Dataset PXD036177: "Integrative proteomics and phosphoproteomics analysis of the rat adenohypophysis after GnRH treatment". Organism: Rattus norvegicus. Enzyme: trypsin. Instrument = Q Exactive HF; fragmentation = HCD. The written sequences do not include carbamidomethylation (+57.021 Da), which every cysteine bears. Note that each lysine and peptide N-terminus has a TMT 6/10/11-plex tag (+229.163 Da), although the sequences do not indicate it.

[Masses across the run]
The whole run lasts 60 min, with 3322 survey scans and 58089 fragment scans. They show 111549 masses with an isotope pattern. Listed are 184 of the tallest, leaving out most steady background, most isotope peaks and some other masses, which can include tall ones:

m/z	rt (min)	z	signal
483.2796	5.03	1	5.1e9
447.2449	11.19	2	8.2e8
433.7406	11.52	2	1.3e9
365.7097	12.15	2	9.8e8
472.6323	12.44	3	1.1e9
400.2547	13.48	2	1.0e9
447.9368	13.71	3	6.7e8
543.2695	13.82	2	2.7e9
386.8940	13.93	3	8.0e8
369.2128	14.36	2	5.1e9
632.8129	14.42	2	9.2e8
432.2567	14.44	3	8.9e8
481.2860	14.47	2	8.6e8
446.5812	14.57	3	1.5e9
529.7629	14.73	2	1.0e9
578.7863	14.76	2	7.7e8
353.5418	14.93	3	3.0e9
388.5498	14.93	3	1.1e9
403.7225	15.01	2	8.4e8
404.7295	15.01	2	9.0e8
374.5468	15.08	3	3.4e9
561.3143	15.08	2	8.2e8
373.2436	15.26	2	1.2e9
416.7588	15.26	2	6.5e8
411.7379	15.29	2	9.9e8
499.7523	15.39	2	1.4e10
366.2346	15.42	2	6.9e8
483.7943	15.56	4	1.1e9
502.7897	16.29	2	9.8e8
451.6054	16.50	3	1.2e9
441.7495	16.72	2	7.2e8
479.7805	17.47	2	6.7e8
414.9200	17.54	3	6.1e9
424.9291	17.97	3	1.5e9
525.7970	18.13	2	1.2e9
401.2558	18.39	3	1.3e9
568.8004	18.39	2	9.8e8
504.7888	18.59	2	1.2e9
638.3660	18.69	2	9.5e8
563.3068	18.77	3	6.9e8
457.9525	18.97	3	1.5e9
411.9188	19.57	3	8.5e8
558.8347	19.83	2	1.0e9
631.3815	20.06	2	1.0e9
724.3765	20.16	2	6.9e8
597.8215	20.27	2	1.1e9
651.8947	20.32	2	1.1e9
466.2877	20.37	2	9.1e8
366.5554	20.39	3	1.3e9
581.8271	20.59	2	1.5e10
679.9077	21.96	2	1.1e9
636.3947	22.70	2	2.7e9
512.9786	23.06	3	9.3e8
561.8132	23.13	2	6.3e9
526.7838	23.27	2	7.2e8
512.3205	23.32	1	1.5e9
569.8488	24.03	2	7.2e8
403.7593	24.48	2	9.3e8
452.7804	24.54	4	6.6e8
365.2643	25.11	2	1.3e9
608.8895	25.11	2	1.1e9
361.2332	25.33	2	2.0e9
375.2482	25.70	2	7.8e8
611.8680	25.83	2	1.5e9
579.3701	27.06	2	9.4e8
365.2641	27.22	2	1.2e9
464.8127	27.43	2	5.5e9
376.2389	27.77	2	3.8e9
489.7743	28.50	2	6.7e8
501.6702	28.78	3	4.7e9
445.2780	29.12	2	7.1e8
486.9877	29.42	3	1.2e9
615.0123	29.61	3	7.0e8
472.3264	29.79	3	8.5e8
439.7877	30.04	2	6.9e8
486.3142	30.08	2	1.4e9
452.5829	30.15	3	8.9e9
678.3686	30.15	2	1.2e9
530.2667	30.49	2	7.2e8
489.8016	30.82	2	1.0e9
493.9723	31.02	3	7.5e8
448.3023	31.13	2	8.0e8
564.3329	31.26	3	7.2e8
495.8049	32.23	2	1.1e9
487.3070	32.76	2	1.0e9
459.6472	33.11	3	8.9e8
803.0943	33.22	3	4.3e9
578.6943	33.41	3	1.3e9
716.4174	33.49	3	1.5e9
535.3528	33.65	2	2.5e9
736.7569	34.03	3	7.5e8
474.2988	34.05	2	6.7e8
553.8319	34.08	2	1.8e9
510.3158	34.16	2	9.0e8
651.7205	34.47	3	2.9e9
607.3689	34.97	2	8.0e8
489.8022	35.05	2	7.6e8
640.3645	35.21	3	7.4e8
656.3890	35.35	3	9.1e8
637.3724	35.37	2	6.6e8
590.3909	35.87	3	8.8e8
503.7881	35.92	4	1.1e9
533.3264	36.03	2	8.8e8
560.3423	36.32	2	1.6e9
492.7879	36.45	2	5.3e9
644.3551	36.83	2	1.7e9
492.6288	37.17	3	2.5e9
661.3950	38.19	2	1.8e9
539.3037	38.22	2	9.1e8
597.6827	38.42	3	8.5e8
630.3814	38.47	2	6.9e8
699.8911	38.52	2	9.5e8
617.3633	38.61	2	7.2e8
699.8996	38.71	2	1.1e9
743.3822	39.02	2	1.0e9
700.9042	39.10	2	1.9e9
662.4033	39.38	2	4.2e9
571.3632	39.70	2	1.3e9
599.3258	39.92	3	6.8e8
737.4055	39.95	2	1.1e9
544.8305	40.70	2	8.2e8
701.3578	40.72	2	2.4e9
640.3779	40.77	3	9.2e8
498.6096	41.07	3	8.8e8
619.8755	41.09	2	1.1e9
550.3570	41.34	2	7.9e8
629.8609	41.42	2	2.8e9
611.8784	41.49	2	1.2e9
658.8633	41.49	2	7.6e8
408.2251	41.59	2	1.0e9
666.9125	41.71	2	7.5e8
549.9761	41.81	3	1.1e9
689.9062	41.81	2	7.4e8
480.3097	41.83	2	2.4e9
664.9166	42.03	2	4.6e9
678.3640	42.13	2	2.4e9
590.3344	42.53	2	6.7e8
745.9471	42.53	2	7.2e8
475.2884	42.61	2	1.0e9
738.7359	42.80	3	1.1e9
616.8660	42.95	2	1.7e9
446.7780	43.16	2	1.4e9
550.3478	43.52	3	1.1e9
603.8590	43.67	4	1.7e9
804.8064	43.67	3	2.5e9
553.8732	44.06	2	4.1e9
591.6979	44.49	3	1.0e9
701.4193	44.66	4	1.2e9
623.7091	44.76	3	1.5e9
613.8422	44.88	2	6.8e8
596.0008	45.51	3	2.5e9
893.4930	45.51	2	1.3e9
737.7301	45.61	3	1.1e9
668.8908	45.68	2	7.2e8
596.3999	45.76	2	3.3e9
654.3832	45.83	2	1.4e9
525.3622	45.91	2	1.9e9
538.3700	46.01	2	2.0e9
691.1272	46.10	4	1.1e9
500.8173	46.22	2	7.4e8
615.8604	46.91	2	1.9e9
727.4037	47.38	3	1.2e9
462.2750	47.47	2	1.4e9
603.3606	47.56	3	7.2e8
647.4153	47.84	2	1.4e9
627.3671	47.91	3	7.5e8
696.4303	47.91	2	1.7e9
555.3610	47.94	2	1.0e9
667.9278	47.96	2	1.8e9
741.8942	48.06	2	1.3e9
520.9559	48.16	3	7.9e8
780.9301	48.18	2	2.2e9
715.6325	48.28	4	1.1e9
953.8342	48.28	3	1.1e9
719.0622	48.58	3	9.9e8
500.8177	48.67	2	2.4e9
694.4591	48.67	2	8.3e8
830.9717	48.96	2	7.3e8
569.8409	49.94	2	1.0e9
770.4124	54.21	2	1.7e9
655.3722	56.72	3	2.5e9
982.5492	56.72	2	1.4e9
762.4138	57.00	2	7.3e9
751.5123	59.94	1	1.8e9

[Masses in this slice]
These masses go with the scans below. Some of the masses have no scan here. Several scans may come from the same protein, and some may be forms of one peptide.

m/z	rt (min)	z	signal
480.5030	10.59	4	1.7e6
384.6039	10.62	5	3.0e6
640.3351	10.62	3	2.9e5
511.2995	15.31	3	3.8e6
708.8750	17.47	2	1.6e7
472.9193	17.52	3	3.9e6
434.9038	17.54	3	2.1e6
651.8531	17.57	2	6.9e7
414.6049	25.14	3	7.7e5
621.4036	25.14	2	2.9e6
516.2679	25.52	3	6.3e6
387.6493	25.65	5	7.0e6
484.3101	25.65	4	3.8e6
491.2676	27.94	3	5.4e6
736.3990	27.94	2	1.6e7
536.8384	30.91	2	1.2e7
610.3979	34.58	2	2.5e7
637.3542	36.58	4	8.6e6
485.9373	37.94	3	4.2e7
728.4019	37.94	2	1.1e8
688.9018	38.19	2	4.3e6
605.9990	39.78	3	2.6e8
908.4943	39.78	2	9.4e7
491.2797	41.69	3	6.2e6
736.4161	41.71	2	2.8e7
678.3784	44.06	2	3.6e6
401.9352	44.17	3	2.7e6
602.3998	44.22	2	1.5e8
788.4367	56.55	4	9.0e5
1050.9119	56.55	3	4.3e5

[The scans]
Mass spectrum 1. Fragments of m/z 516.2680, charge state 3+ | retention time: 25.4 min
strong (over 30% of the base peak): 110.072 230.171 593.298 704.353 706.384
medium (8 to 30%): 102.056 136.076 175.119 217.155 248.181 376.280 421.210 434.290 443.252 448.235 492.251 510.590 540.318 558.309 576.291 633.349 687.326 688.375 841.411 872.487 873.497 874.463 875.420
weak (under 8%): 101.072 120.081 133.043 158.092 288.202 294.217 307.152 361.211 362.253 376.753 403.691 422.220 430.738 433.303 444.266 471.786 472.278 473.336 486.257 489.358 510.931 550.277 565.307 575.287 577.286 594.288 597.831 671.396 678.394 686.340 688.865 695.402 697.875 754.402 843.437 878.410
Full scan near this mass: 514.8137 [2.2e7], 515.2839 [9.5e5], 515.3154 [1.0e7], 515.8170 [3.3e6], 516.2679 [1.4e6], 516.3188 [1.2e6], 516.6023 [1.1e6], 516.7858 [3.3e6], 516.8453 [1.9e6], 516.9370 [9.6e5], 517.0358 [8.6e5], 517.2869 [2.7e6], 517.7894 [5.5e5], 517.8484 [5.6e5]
Assignments: imm(H) at 110.072 | y5 at 704.353 | cleaved tag at 230.171 | b4 at 706.384 | b3 at 593.298 | y4 at 576.291 | y1 at 175.119 | y6++ at 421.210 | p-NH3+++ at 510.590 | b2 at 492.251 | y5-NH3 at 687.326 | y6 at 841.411 | b4-H2O at 688.375 | y3 at 448.235 | imm(Q) at 101.072 | b5++ at 422.220 | b3-H2O at 575.287 | b6++ at 486.257 | b1 at 361.211 | b5 at 843.437 | b7++ at 550.277 | a3 at 565.307 | y1-NH3 at 158.092 | y2 at 288.202 | imm(C(cam)) at 133.043
Interpretation: MMTLHQQCIR, 0.99

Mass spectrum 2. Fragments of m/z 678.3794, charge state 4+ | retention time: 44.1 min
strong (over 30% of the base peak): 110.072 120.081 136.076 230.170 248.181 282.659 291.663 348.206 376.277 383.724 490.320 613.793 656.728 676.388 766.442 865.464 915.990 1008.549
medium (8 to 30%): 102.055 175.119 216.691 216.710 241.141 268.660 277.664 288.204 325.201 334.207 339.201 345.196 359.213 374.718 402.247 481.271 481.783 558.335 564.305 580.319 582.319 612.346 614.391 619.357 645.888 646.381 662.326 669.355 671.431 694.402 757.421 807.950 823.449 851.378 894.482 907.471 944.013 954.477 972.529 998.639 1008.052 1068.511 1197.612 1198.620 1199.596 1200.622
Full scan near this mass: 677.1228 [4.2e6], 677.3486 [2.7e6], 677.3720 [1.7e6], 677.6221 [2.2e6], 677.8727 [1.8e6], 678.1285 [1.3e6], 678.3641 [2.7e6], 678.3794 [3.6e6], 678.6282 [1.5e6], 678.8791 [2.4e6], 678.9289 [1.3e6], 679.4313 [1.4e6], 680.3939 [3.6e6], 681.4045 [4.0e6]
Assignments: no assignments
Interpretation: unknown

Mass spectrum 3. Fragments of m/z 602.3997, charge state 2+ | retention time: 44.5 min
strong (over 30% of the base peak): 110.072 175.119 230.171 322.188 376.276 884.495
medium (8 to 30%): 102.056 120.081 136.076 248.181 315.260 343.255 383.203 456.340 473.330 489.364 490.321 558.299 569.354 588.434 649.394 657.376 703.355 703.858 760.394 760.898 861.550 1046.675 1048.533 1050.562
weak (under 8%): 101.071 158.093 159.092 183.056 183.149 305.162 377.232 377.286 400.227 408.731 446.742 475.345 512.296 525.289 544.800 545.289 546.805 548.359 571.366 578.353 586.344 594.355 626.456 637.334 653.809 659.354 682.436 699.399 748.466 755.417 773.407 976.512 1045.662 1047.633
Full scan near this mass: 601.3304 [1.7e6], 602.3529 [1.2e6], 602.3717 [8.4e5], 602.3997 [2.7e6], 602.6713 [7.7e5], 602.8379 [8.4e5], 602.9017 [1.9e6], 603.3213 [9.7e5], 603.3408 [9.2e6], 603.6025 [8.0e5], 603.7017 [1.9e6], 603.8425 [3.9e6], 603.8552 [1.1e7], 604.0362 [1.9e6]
Assignments: cleaved tag at 230.171 | y1 at 376.276 | b1 at 343.255 | b2 at 456.340 | a1 at 315.260 | y6 at 861.550 | y4 at 649.394 | y5 at 748.466 | y3 at 578.353 | b4 at 626.456
Interpretation: IIVAMAK, 0.95

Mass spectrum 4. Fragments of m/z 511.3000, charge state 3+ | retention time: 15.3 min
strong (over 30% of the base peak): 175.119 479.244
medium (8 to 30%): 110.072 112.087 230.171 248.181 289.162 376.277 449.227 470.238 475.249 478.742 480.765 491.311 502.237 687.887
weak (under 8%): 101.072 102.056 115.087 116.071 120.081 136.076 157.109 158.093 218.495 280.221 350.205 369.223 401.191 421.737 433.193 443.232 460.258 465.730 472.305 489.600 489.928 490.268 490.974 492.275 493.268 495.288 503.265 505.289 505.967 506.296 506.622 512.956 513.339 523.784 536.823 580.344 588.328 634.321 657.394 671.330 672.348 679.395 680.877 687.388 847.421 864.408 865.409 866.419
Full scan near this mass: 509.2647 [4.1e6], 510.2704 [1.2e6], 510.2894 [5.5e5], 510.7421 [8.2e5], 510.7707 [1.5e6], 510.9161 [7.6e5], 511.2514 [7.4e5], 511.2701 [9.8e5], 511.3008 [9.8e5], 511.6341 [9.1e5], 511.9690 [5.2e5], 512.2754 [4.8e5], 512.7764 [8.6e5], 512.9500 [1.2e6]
Assignments: no assignments
Interpretation: unidentified

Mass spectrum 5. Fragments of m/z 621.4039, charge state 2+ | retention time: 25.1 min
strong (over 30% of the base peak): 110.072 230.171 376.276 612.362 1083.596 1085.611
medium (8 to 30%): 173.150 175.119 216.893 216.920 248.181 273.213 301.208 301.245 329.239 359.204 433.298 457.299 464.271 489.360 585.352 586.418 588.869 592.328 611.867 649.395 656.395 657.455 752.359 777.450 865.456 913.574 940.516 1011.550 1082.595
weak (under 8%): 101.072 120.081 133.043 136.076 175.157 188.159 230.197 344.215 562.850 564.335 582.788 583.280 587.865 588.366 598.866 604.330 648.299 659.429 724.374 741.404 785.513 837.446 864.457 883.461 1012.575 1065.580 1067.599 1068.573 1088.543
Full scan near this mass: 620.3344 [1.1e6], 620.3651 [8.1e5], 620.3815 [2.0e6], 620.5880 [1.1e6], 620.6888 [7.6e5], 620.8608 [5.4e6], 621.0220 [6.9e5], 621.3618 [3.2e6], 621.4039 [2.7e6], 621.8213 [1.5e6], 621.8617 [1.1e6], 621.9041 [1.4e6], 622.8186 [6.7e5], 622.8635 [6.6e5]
Assignments: cleaved tag at 230.171 | y1 at 376.276 | y3 at 586.418 | b1 at 329.239 | b4 at 656.395 | y4 at 657.455 | y2 at 489.360 | b3 at 585.352 | b2 at 457.299 | y6 at 913.574 | a1 at 301.245 | imm(Q) at 101.072 | y5 at 785.513
Interpretation: VQQAPIK, 0.99

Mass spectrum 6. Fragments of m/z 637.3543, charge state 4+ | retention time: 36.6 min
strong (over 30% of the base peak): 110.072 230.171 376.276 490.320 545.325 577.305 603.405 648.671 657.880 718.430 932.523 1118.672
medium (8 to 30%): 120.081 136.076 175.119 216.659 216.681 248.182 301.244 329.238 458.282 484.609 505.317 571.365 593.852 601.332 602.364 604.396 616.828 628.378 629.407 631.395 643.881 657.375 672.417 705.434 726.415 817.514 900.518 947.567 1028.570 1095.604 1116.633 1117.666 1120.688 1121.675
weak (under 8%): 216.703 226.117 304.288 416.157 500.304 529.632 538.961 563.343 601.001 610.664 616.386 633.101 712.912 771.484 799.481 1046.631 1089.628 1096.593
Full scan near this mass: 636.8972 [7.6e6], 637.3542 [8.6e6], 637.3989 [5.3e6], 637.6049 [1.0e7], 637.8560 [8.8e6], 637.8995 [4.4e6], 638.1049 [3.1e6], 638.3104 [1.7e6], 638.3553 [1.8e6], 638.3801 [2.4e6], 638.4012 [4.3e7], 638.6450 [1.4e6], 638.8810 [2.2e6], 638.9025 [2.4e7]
Assignments: b7++ at 657.880 | imm(H) at 110.072 | b10+++ at 577.305 | y2 at 490.320 | y1 at 376.276 | b12+++ at 648.671 | b5++ at 545.325 | cleaved tag at 230.171 | y4 at 718.430 | y6 at 932.523 | y3 at 603.405 | imm(Y) at 136.076 | b8+++ at 484.609 | y7 at 1095.604 | b6++ at 593.852 | b8++ at 726.415 | y8++ at 616.828 | b5 at 1089.628 | b9+++ at 538.961 | int HYD at 416.157 | int PQ at 226.117 | p-NH3++++ at 633.101 | y5-H2O at 799.481
Interpretation: KMELEPQHYDVDINK, 0.99

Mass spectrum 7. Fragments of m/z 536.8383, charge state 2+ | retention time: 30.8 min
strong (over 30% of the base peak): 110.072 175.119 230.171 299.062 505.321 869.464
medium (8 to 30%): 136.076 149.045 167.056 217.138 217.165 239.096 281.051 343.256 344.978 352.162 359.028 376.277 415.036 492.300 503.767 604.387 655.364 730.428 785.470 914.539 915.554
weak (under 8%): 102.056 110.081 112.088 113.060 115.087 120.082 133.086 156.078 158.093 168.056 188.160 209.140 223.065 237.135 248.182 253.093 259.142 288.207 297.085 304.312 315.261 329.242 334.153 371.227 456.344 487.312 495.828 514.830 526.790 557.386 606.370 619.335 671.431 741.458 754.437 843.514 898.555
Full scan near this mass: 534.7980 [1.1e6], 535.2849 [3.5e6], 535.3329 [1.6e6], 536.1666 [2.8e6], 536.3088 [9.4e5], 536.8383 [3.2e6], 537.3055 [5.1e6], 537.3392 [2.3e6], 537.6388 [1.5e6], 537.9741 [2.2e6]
Assignments: cleaved tag at 230.171 | y1 at 175.119 | b5 at 785.470 | y6 at 730.428 | b1 at 343.256 | b2 at 456.344 | b6 at 898.555 | b4 at 671.431 | y1-NH3 at 158.093 | a1 at 315.261 | b3 at 557.386 | imm(R-NH3) at 112.088 | y2 at 288.207
Interpretation: LLTNNIR, 0.90
Looks chimeric with: VYYVDHVEK, charge 3, m/z 537.30; its peaks: y1 at 376.277 | b2 at 492.300 | y2 at 505.321 | y3 at 604.387 | b3 at 655.364 | b4 at 754.437 | b5 at 869.464

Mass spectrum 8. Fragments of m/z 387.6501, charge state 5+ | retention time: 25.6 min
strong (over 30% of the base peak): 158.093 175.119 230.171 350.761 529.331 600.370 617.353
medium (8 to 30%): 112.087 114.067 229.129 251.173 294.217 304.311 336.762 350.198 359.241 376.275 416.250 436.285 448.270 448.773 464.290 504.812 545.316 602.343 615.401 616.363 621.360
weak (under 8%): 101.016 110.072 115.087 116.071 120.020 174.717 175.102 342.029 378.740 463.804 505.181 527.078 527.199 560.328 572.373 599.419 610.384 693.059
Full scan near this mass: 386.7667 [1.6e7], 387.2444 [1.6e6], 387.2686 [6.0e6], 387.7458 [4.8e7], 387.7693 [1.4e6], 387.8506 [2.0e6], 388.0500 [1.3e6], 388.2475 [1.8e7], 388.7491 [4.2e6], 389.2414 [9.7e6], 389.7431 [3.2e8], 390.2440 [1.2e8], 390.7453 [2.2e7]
Assignments: b2++ at 350.761 | cleaved tag at 230.171 | b1++ at 294.217 | imm(R-NH3) at 112.087 | y6++ at 504.812 | y1 at 376.275 | y5++ at 448.270 | imm(H) at 110.072 | b4++ at 463.804 | y7-H2O++ at 560.328 | y3 at 610.384
Interpretation: KLPELERPHK, 0.99

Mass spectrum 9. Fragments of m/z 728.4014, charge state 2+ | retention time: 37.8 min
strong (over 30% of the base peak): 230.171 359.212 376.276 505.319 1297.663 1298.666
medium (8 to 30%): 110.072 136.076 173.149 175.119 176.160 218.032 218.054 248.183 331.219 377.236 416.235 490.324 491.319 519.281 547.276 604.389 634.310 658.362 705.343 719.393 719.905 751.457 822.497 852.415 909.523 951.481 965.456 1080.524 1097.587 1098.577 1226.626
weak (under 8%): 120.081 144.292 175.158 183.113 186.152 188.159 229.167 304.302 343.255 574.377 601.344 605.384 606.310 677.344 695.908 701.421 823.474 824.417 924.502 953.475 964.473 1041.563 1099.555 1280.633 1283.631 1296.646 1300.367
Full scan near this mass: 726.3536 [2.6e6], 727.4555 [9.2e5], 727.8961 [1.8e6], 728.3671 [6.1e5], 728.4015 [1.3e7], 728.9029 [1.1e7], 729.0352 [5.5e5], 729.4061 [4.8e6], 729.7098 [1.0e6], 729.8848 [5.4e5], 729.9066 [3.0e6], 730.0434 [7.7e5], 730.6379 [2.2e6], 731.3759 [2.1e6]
Assignments: cleaved tag at 230.171 | y1 at 376.276 | b1 at 359.212 | y2 at 505.319 | y8 at 1097.587 | b6 at 852.415 | y6 at 909.523 | b7 at 951.481 | p-H2O++ at 719.393 | b5 at 705.343 | b8 at 1080.524 | y4 at 751.457 | b3 at 547.276 | y3 at 604.389 | b4 at 634.310 | a1 at 331.219 | b2 at 416.235 | y5 at 822.497 | a3 at 519.281 | a6 at 824.417 | imm(F) at 120.081 | a4 at 606.310
Interpretation: EGMSAFVEK, 0.99

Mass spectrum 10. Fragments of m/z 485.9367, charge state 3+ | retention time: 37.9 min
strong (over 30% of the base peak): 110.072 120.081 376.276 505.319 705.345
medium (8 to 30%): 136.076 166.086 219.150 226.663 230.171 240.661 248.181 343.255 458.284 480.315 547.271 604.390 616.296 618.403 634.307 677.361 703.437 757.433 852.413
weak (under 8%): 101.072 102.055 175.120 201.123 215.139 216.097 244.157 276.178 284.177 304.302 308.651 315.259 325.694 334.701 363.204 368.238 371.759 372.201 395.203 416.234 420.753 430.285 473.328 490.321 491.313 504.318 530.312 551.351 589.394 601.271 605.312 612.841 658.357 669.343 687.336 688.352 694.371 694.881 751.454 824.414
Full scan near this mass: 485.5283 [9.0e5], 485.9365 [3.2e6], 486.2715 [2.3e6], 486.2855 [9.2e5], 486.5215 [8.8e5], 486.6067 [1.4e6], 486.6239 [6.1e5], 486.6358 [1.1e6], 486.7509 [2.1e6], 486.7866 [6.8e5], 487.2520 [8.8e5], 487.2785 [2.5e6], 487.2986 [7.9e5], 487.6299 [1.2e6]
Same neutral mass as scan 9, in a different charge state and at about the same time. The peaks in common include that scan's b3, b4, b5, b6, y1, y2, y3 and y4.
Assignments: imm(F) at 120.081 | y2 at 505.319 | b5 at 705.345 | y1 at 376.276 | y3 at 604.390 | cleaved tag at 230.171 | b6 at 852.413 | b4 at 634.307 | b4-H2O at 616.296 | b3 at 547.271 | a6 at 824.414 | b5-H2O at 687.336 | y4 at 751.454 | y2-H2O++ at 244.157 | b2 at 416.234 | imm(E) at 102.055
Interpretation: EGMSAFVEK, 0.99

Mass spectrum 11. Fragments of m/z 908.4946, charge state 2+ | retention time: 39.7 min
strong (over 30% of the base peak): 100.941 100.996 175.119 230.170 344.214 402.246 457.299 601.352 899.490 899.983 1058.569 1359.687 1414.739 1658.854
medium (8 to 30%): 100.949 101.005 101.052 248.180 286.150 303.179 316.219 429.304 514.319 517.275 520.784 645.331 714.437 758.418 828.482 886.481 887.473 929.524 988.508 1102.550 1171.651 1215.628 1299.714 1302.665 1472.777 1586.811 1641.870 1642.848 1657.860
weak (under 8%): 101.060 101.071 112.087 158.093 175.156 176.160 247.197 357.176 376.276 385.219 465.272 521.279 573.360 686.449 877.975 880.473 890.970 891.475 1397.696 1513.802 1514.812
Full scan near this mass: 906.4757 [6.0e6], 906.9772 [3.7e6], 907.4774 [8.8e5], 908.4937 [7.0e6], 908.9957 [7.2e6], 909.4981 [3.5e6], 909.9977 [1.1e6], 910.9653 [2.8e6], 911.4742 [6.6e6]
Assignments: y3 at 402.246 | p-NH3++ at 899.983 | b1 at 344.214 | cleaved tag at 230.170 | y1 at 175.119 | b2 at 457.299 | b11 at 1414.739 | y12 at 1359.687 | b8 at 1058.569 | b4 at 601.352 | p-H2O++ at 899.490 | y6 at 758.418 | b5 at 714.437 | b3 at 514.319 | y9 at 1102.550 | a2 at 429.304 | y13 at 1472.777 | b6 at 828.482 | y2-NH3 at 286.150 | b9 at 1171.651 | y2 at 303.179 | y8 at 988.508 | y11 at 1302.665 | y4 at 517.275 | a1 at 316.219 | y10 at 1215.628 | b7 at 929.524 | y5 at 645.331 | b10 at 1299.714 | b13 at 1641.870 | b12 iso1 at 1514.812 | int LQD at 357.176 | b12 at 1513.802 | y3-NH3 at 385.219 | imm(R-NH3) at 112.087 | a4 at 573.360 | imm(Q) at 101.071 | y1-NH3 at 158.093
Interpretation: NLGSINTELQDVQR, 0.99

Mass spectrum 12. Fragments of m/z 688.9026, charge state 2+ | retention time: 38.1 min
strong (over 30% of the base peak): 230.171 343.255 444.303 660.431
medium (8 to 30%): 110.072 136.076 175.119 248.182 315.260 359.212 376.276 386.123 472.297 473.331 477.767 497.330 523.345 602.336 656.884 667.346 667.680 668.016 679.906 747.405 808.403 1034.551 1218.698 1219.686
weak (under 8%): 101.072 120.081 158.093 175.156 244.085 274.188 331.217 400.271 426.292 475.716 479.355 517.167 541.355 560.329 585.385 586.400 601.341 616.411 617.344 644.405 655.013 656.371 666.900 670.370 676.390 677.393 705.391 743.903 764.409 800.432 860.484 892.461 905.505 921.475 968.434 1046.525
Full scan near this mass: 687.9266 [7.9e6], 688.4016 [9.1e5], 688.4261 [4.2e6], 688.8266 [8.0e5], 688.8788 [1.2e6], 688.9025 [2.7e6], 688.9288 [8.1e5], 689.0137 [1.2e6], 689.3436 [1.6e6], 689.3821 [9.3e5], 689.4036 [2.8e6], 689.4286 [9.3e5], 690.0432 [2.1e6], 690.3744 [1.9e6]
Assignments: cleaved tag at 230.171 | a2 at 444.303 | b1 at 343.255 | a1 at 315.260 | y1 at 175.119 | b2 at 472.297 | y10 at 1034.551 | y9 at 905.505 | y1-NH3 at 158.093 | y7 at 705.391
Interpretation: LESISSTVVGR, 0.55

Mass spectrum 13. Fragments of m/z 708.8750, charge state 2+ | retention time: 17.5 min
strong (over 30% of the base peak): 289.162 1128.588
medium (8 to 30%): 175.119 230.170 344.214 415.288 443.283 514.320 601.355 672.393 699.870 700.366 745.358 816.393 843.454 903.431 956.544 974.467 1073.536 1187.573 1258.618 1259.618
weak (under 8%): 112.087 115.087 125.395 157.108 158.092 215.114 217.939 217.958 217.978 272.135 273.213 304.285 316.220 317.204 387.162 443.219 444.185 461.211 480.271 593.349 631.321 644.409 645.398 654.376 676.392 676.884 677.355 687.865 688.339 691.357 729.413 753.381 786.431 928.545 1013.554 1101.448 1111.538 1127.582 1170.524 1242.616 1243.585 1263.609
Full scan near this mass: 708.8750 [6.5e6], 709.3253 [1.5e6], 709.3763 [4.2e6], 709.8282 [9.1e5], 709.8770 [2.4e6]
Assignments: y3 at 289.162 | b11 at 1128.588 | b1 at 344.214 | b2 at 443.283 | cleaved tag at 230.170 | y12 at 974.467 | b3 at 514.320 | p-NH3++ at 700.366 | y11 at 903.431 | y1 at 175.119 | b4 at 601.355 | a2 at 415.288 | y13 at 1073.536 | p-H2O++ at 699.870 | b8 at 843.454 | y9 at 745.358 | b9 at 956.544 | b5 at 672.393 | y10 at 816.393 | y1-NH3 at 158.092 | y5-NH3 at 444.185 | y3-NH3 at 272.135 | b6 at 729.413 | a1 at 316.220 | y8 at 688.339 | imm(R-NH3) at 112.087 | b7 at 786.431 | y5 at 461.211 | b10 at 1013.554 | y2-NH3 at 215.114 | b5-H2O at 654.376 | a9 at 928.545 | y4-NH3 at 387.162 | y1-H2O at 157.108 | y11-H2O++ at 443.219 | y7 at 631.321
Interpretation: NVASAGGGIGDGGR, 0.99

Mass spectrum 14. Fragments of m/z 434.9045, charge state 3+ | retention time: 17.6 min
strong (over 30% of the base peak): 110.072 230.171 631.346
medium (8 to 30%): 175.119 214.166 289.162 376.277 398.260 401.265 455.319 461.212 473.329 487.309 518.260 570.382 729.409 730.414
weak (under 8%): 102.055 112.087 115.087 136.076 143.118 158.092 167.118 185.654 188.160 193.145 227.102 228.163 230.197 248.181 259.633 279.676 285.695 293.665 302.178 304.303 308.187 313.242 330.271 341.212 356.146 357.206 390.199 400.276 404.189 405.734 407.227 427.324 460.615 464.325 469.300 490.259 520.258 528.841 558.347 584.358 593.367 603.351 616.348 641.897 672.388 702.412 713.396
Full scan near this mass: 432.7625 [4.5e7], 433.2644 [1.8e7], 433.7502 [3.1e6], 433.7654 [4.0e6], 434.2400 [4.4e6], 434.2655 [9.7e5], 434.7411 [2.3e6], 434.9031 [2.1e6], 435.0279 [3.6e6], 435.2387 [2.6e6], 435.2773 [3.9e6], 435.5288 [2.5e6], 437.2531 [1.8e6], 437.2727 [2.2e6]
Against scan 13, the neutral mass is about 114.04 Da lighter. Shared peaks include that scan's y1, y3 and y5. Shifted by that mass: scan 13's b3 to 400.276 (b2 here), b4 to 487.309 (b3 here), b5 to 558.347 (b4 here), b7 to 672.388 (b6 here), b8 to 729.409 (b7 here).
Assignments: cleaved tag at 230.171 | y5 at 461.212 | b7 at 729.409 | y3 at 289.162 | b3 at 487.309 | y1 at 175.119 | y1-NH3 at 158.092 | b3-H2O at 469.300 | b2 at 400.276 | b4 at 558.347 | b6 at 672.388 | y4 at 404.189 | imm(R-NH3) at 112.087
Interpretation: VASAGGGIGDGGR, 0.90

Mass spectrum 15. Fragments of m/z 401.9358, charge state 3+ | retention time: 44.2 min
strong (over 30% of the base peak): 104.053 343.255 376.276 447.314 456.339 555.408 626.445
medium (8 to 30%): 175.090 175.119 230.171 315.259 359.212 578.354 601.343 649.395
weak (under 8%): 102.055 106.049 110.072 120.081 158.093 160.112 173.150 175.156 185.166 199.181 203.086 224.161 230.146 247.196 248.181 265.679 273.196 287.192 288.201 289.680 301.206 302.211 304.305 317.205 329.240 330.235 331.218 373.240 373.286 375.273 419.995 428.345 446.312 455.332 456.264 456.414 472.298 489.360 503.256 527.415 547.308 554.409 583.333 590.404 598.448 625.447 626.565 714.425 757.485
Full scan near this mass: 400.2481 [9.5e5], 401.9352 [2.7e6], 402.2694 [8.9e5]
Same neutral mass as scan 3, in a different charge state and at about the same time. The peaks in common include that scan's b1, b2, b4, y1, y3 and y4.
Assignments: y2 at 447.314 | y1 at 376.276 | b3 at 555.408 | b2 at 456.339 | b4 at 626.445 | imm(M) at 104.053 | b1 at 343.255 | cleaved tag at 230.171 | y3 at 578.354 | int AM-CO at 175.090 | y4 at 649.395 | a1 at 315.259 | int AM at 203.086 | a3 at 527.415 | b5 at 757.485 | a2 at 428.345 | a4 at 598.448 | y2++ at 224.161 | y3++ at 289.680
Interpretation: IIVAMAK, 0.95

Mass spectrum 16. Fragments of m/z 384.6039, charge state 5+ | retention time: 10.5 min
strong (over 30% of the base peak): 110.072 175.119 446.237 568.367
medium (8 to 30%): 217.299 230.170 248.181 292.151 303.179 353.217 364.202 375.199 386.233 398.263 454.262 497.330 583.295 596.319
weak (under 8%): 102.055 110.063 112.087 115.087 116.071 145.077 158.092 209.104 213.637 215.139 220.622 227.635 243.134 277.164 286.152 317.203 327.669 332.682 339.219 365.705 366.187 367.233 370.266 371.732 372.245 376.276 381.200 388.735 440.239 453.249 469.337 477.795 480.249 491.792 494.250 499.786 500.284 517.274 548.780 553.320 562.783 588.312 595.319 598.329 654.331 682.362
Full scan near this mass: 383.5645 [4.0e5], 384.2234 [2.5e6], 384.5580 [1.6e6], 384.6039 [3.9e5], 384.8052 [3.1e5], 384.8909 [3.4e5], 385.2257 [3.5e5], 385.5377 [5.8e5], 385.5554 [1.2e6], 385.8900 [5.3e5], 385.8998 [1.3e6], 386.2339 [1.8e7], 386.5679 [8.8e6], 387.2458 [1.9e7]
Assignments: imm(H) at 110.072 | y1 at 175.119 | y2 at 303.179 | cleaved tag at 230.170 | b7++ at 562.783 | y1-NH3 at 158.092 | y3++ at 220.622 | b6++ at 494.250 | y4 at 553.320 | imm(R-NH3) at 112.087 | y3 at 440.239 | y5 at 682.362 | b1 at 317.203 | imm(E) at 102.055 | y2-NH3 at 286.152 | y5-H2O++ at 332.682 | y4++ at 277.164 | b4++ at 365.705 | p-NH3^5 at 381.200
Interpretation: SQERPCHLELHQR, 0.99

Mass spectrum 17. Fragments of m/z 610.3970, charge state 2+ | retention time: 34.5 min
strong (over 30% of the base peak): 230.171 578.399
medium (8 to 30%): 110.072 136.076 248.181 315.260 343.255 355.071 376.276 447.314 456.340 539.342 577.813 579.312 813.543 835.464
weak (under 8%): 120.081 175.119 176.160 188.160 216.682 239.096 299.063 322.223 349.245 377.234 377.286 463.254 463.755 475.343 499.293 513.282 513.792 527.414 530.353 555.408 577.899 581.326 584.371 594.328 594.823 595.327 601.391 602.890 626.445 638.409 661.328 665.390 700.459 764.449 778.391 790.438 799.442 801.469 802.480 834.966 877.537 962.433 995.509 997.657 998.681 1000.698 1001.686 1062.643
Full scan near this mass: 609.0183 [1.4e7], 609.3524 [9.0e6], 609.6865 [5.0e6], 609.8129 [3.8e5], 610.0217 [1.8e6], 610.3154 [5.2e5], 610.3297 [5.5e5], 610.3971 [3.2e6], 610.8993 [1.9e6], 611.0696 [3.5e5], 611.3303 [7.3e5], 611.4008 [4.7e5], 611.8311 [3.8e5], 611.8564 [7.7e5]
Compared with scan 15, this peptide measures about 15.99 Da heavier. Shared peaks include that scan's b1, b2, b3, b4, y1 and y2. Moved by the same mass: scan 15's y4 to 665.390.
Assignments: p-CH4SO++ at 578.399 | cleaved tag at 230.171 | y1 at 376.276 | b1 at 343.255 | y2 at 447.314 | b2 at 456.340 | a1 at 315.260 | y6-CH4SO at 813.543 | p-H2O++ at 601.391 | b3 at 555.408 | y5-CH4SO at 700.459 | y3-CH4SO at 530.353 | b4 at 626.445 | a3 at 527.414 | y4 at 665.390 | y6 at 877.537 | y5 at 764.449
Interpretation: IIVAM(ox)AK, 0.99

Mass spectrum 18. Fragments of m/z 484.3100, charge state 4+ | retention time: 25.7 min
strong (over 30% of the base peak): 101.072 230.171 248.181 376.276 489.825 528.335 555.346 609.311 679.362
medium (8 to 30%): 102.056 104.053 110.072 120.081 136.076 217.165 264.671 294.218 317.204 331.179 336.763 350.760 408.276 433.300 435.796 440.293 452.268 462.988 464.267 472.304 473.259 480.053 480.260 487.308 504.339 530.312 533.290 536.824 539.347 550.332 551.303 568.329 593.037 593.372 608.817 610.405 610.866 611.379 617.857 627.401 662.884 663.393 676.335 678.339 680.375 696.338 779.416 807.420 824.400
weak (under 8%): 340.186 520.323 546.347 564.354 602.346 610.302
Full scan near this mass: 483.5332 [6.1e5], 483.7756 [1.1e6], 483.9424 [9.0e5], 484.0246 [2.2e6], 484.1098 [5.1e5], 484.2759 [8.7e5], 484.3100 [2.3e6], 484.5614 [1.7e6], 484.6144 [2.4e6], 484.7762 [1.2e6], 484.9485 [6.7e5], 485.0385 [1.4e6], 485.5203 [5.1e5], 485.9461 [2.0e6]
The same neutral mass as scan 8, in a different charge state and at about the same time. Recurring here: that scan's b1++, b2++ and y1.
Assignments: y1 at 376.276 | cleaved tag at 230.171 | imm(H) at 110.072 | imm(E) at 102.056 | p-NH3++++ at 480.053 | b2++ at 350.760 | y8++ at 617.857 | b1++ at 294.218 | b9+++ at 520.323
Interpretation: KLPELERPHK, 0.90

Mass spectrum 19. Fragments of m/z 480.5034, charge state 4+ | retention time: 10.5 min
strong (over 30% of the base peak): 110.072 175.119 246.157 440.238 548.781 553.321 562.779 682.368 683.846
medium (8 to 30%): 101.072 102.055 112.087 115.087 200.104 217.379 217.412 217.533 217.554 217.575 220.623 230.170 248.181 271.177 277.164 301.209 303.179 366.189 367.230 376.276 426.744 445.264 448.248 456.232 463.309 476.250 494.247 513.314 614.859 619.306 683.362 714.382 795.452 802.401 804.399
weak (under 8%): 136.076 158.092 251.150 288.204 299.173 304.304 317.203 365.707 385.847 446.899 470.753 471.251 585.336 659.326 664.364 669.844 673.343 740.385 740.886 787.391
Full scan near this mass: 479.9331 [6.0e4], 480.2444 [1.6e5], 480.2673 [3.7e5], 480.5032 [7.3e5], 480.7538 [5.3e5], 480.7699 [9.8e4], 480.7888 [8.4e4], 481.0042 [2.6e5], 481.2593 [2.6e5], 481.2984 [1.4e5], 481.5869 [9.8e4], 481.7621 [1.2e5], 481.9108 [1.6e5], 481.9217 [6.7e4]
Same neutral mass as scan 16, in a different charge state and at about the same time. Shared peaks include scan 16's b7++, y1, y2, y3, y3++, y4, y4++ and y5.
Assignments: b7++ at 562.779 | imm(H) at 110.072 | y1 at 175.119 | y4 at 553.321 | y3 at 440.238 | b9++ at 683.846 | y5 at 682.368 | cleaved tag at 230.170 | y2 at 303.179 | b6++ at 494.247 | y3++ at 220.623 | y4++ at 277.164 | b9+++ at 456.232 | y6 at 795.452 | p-NH3++++ at 476.250 | imm(R-NH3) at 112.087 | imm(Q) at 101.072 | imm(E) at 102.055 | b2 at 445.264 | y5-H2O at 664.364 | y10++ at 673.343 | y1-NH3 at 158.092 | int HL at 251.150 | b1 at 317.203 | b10++ iso1 at 740.886 | b4++ at 365.707 | b10++ at 740.385
Interpretation: SQERPCHLELHQR, 0.99

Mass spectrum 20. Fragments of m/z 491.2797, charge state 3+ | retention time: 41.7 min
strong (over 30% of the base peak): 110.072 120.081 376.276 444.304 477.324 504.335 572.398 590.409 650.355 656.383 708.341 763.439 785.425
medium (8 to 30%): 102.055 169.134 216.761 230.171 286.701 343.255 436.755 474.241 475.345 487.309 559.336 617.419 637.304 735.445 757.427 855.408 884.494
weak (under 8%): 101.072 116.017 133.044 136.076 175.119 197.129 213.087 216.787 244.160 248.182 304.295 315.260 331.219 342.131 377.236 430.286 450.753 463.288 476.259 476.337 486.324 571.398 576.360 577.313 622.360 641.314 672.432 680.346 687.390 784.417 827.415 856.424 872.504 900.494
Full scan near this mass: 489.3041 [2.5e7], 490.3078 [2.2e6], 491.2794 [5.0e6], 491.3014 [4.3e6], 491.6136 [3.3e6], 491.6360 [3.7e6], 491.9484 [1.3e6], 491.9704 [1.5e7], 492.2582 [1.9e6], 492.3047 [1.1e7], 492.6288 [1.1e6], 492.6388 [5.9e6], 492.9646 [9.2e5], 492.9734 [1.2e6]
Assignments: y1 at 376.276 | imm(F) at 120.081 | b4 at 708.341 | y2 at 504.335 | cleaved tag at 230.171 | y2-NH3 at 487.309 | b3 at 637.304 | b5 at 855.408 | imm(E) at 102.055 | y3 at 617.419 | b2 at 474.241 | imm(Y) at 136.076 | imm(Q) at 101.072 | a5 at 827.415 | y2-H2O at 486.324 | y2-NH3++ at 244.160 | a4 at 680.346
Interpretation: DEYAFLQK, 0.99
Looks chimeric with: LFCLHPVK, charge 3, m/z 491.30; its peaks: y2 at 475.345 | y3 at 572.398 | b3 at 650.355 | b4 at 763.439 | b5 at 900.494

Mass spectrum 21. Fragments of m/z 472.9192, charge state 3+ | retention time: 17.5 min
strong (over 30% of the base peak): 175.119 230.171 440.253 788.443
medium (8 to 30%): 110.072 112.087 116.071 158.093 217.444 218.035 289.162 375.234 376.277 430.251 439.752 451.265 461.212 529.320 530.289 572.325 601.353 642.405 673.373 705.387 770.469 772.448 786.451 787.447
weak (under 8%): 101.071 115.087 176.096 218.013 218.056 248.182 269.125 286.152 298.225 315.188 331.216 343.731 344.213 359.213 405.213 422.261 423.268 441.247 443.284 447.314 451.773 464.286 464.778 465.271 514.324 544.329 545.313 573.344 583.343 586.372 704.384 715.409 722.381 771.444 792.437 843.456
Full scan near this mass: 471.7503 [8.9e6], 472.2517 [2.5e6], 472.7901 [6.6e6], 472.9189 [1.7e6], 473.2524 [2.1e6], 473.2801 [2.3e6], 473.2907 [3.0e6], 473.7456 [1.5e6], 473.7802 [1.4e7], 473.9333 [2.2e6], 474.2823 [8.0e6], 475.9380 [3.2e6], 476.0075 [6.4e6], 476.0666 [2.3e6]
The same neutral mass as scan 13, in a different charge state and at about the same time. Shared peaks include scan 13's b1, b2, b3, b4, b8, y1, y3 and y5.
Assignments: y1 at 175.119 | cleaved tag at 230.171 | y5 at 461.212 | y1-NH3 at 158.093 | imm(R-NH3) at 112.087 | y3 at 289.162 | b4 at 601.353 | b8 at 843.456 | b2 at 443.284 | b4-H2O at 583.343 | b3 at 514.324 | b1 at 344.213
Interpretation: NVASAGGGIGDGGR, 0.99

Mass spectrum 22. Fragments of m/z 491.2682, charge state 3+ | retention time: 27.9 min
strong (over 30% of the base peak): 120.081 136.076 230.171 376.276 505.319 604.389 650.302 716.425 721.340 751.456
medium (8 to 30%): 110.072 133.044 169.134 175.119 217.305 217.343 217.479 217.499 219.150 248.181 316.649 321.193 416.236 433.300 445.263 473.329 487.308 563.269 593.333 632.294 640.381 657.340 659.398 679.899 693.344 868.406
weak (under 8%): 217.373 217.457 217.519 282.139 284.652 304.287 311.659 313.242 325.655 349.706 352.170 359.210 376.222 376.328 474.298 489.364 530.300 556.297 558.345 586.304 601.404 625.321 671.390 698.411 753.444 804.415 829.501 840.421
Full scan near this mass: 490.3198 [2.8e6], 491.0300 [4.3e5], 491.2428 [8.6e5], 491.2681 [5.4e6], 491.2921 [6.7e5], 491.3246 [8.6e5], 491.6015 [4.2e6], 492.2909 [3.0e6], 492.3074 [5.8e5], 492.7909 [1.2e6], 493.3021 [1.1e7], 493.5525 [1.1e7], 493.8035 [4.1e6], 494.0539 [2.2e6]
Relative to scan 10, the neutral mass is about 15.99 Da heavier. The peaks in common include scan 10's b2, y1, y2, y3 and y4. Moved by the same mass: that scan's b3 to 563.269, b4 to 650.302, b5 to 721.340, b6 to 868.406.
Assignments: y2 at 505.319 | imm(F) at 120.081 | y1 at 376.276 | y3 at 604.389 | b5 at 721.340 | cleaved tag at 230.171 | y4 at 751.456 | b4 at 650.302 | b4-H2O at 632.294 | b6 at 868.406 | b3 at 563.269 | y2-H2O at 487.308 | b2 at 416.236 | b5-CH4SO at 657.340 | a5 at 693.344 | b4-CH4SO at 586.304 | b1 at 359.210
Interpretation: EGM(ox)SAFVEK, 0.99

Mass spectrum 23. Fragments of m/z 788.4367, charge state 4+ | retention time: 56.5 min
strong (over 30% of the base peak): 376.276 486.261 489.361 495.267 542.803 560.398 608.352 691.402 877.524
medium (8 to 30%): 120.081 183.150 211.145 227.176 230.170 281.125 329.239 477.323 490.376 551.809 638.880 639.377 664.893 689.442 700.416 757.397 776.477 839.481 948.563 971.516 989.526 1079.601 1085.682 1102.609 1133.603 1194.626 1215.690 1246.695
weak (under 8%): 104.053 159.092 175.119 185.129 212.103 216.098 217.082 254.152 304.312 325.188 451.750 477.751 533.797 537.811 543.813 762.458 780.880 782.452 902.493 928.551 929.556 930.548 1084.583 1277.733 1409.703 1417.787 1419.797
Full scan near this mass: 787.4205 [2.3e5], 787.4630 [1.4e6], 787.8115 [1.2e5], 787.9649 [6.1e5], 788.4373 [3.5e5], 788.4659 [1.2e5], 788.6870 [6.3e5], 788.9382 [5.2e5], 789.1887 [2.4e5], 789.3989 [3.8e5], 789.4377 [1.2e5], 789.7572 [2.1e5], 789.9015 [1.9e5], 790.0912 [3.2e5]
Assignments: y1 at 376.276 | y2 at 489.361 | y3 at 560.398 | b4 at 691.402 | y6 at 877.524 | y5 at 776.477 | y4 at 689.442 | b7-H2O at 971.516 | b8 at 1102.609 | cleaved tag at 230.170 | y7 at 948.563 | b7 at 989.526 | b9 at 1215.690 | imm(F) at 120.081 | y8 at 1079.601 | y9 at 1194.626 | int II at 227.176 | b6 at 902.493 | y7-H2O at 930.548 | int NP at 212.103 | int TD at 217.082 | int NT at 216.098 | int LA at 185.129 | imm(M) at 104.053 | y11 at 1409.703
Interpretation: FISNPNSIILAVTAANTDMATSEALK, 0.99

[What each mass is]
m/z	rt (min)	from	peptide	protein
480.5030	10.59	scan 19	SQERPCHLELHQR	Btbd8
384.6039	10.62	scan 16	SQERPCHLELHQR	Btbd8
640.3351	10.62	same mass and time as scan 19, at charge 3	SQERPCHLELHQR	Btbd8
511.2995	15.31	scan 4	not assigned	-
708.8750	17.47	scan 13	NVASAGGGIGDGGR	Dnm1l
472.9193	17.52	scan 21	NVASAGGGIGDGGR	Dnm1l
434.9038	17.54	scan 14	VASAGGGIGDGGR	Dnm1l
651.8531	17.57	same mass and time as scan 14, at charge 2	VASAGGGIGDGGR	Dnm1l
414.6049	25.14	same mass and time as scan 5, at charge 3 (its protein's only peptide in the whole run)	VQQAPIK	Gamt (rests on one peptide)
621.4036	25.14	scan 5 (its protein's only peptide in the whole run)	VQQAPIK	Gamt (rests on one peptide)
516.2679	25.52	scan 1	MMTLHQQCIR	Eloa
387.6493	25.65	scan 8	KLPELERPHK	Eloa
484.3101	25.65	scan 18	KLPELERPHK	Eloa
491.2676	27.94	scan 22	EGM(ox)SAFVEK	Echs1
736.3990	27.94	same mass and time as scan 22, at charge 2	EGM(ox)SAFVEK	Echs1
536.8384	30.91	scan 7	LLTNNIR	Eloa
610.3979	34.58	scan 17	IIVAM(ox)AK	Echs1
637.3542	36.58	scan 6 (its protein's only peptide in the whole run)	KMELEPQHYDVDINK	Plekha6 (rests on one peptide)
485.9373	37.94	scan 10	EGMSAFVEK	Echs1
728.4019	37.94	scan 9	EGMSAFVEK	Echs1
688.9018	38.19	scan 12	LESISSTVVGR (uncertain)	Btbd8, if the peptide is right
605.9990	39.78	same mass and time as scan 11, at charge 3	NLGSINTELQDVQR	Sec22b
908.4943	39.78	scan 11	NLGSINTELQDVQR	Sec22b
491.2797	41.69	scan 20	DEYAFLQK	Dnm1l
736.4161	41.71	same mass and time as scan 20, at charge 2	DEYAFLQK	Dnm1l
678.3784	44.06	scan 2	not assigned	-
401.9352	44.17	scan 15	IIVAMAK	Echs1
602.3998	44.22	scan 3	IIVAMAK	Echs1
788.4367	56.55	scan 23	FISNPNSIILAVTAANTDMATSEALK	Dnm1l
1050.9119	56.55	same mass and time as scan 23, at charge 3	FISNPNSIILAVTAANTDMATSEALK	Dnm1l

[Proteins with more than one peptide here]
- Scans 1, 7, 8 and 18: 3 peptides of Elongin-A (Eloa, Q63187). These scans cover residues 135-144, 547-556 and 642-648 of its 773 residues.
- Scans 3, 9, 10, 15, 17 and 22: 2 peptides of Enoyl-CoA hydratase, mitochondrial (Echs1, P14604). These scans cover residues 235-241 and 274-282 of its 290 residues.
- Scans 13, 14, 20, 21 and 23: 4 peptides of Dynamin-1-like protein (Dnm1l, O35303). These scans cover residues 186-211, 277-284 and 582-595 of its 755 residues.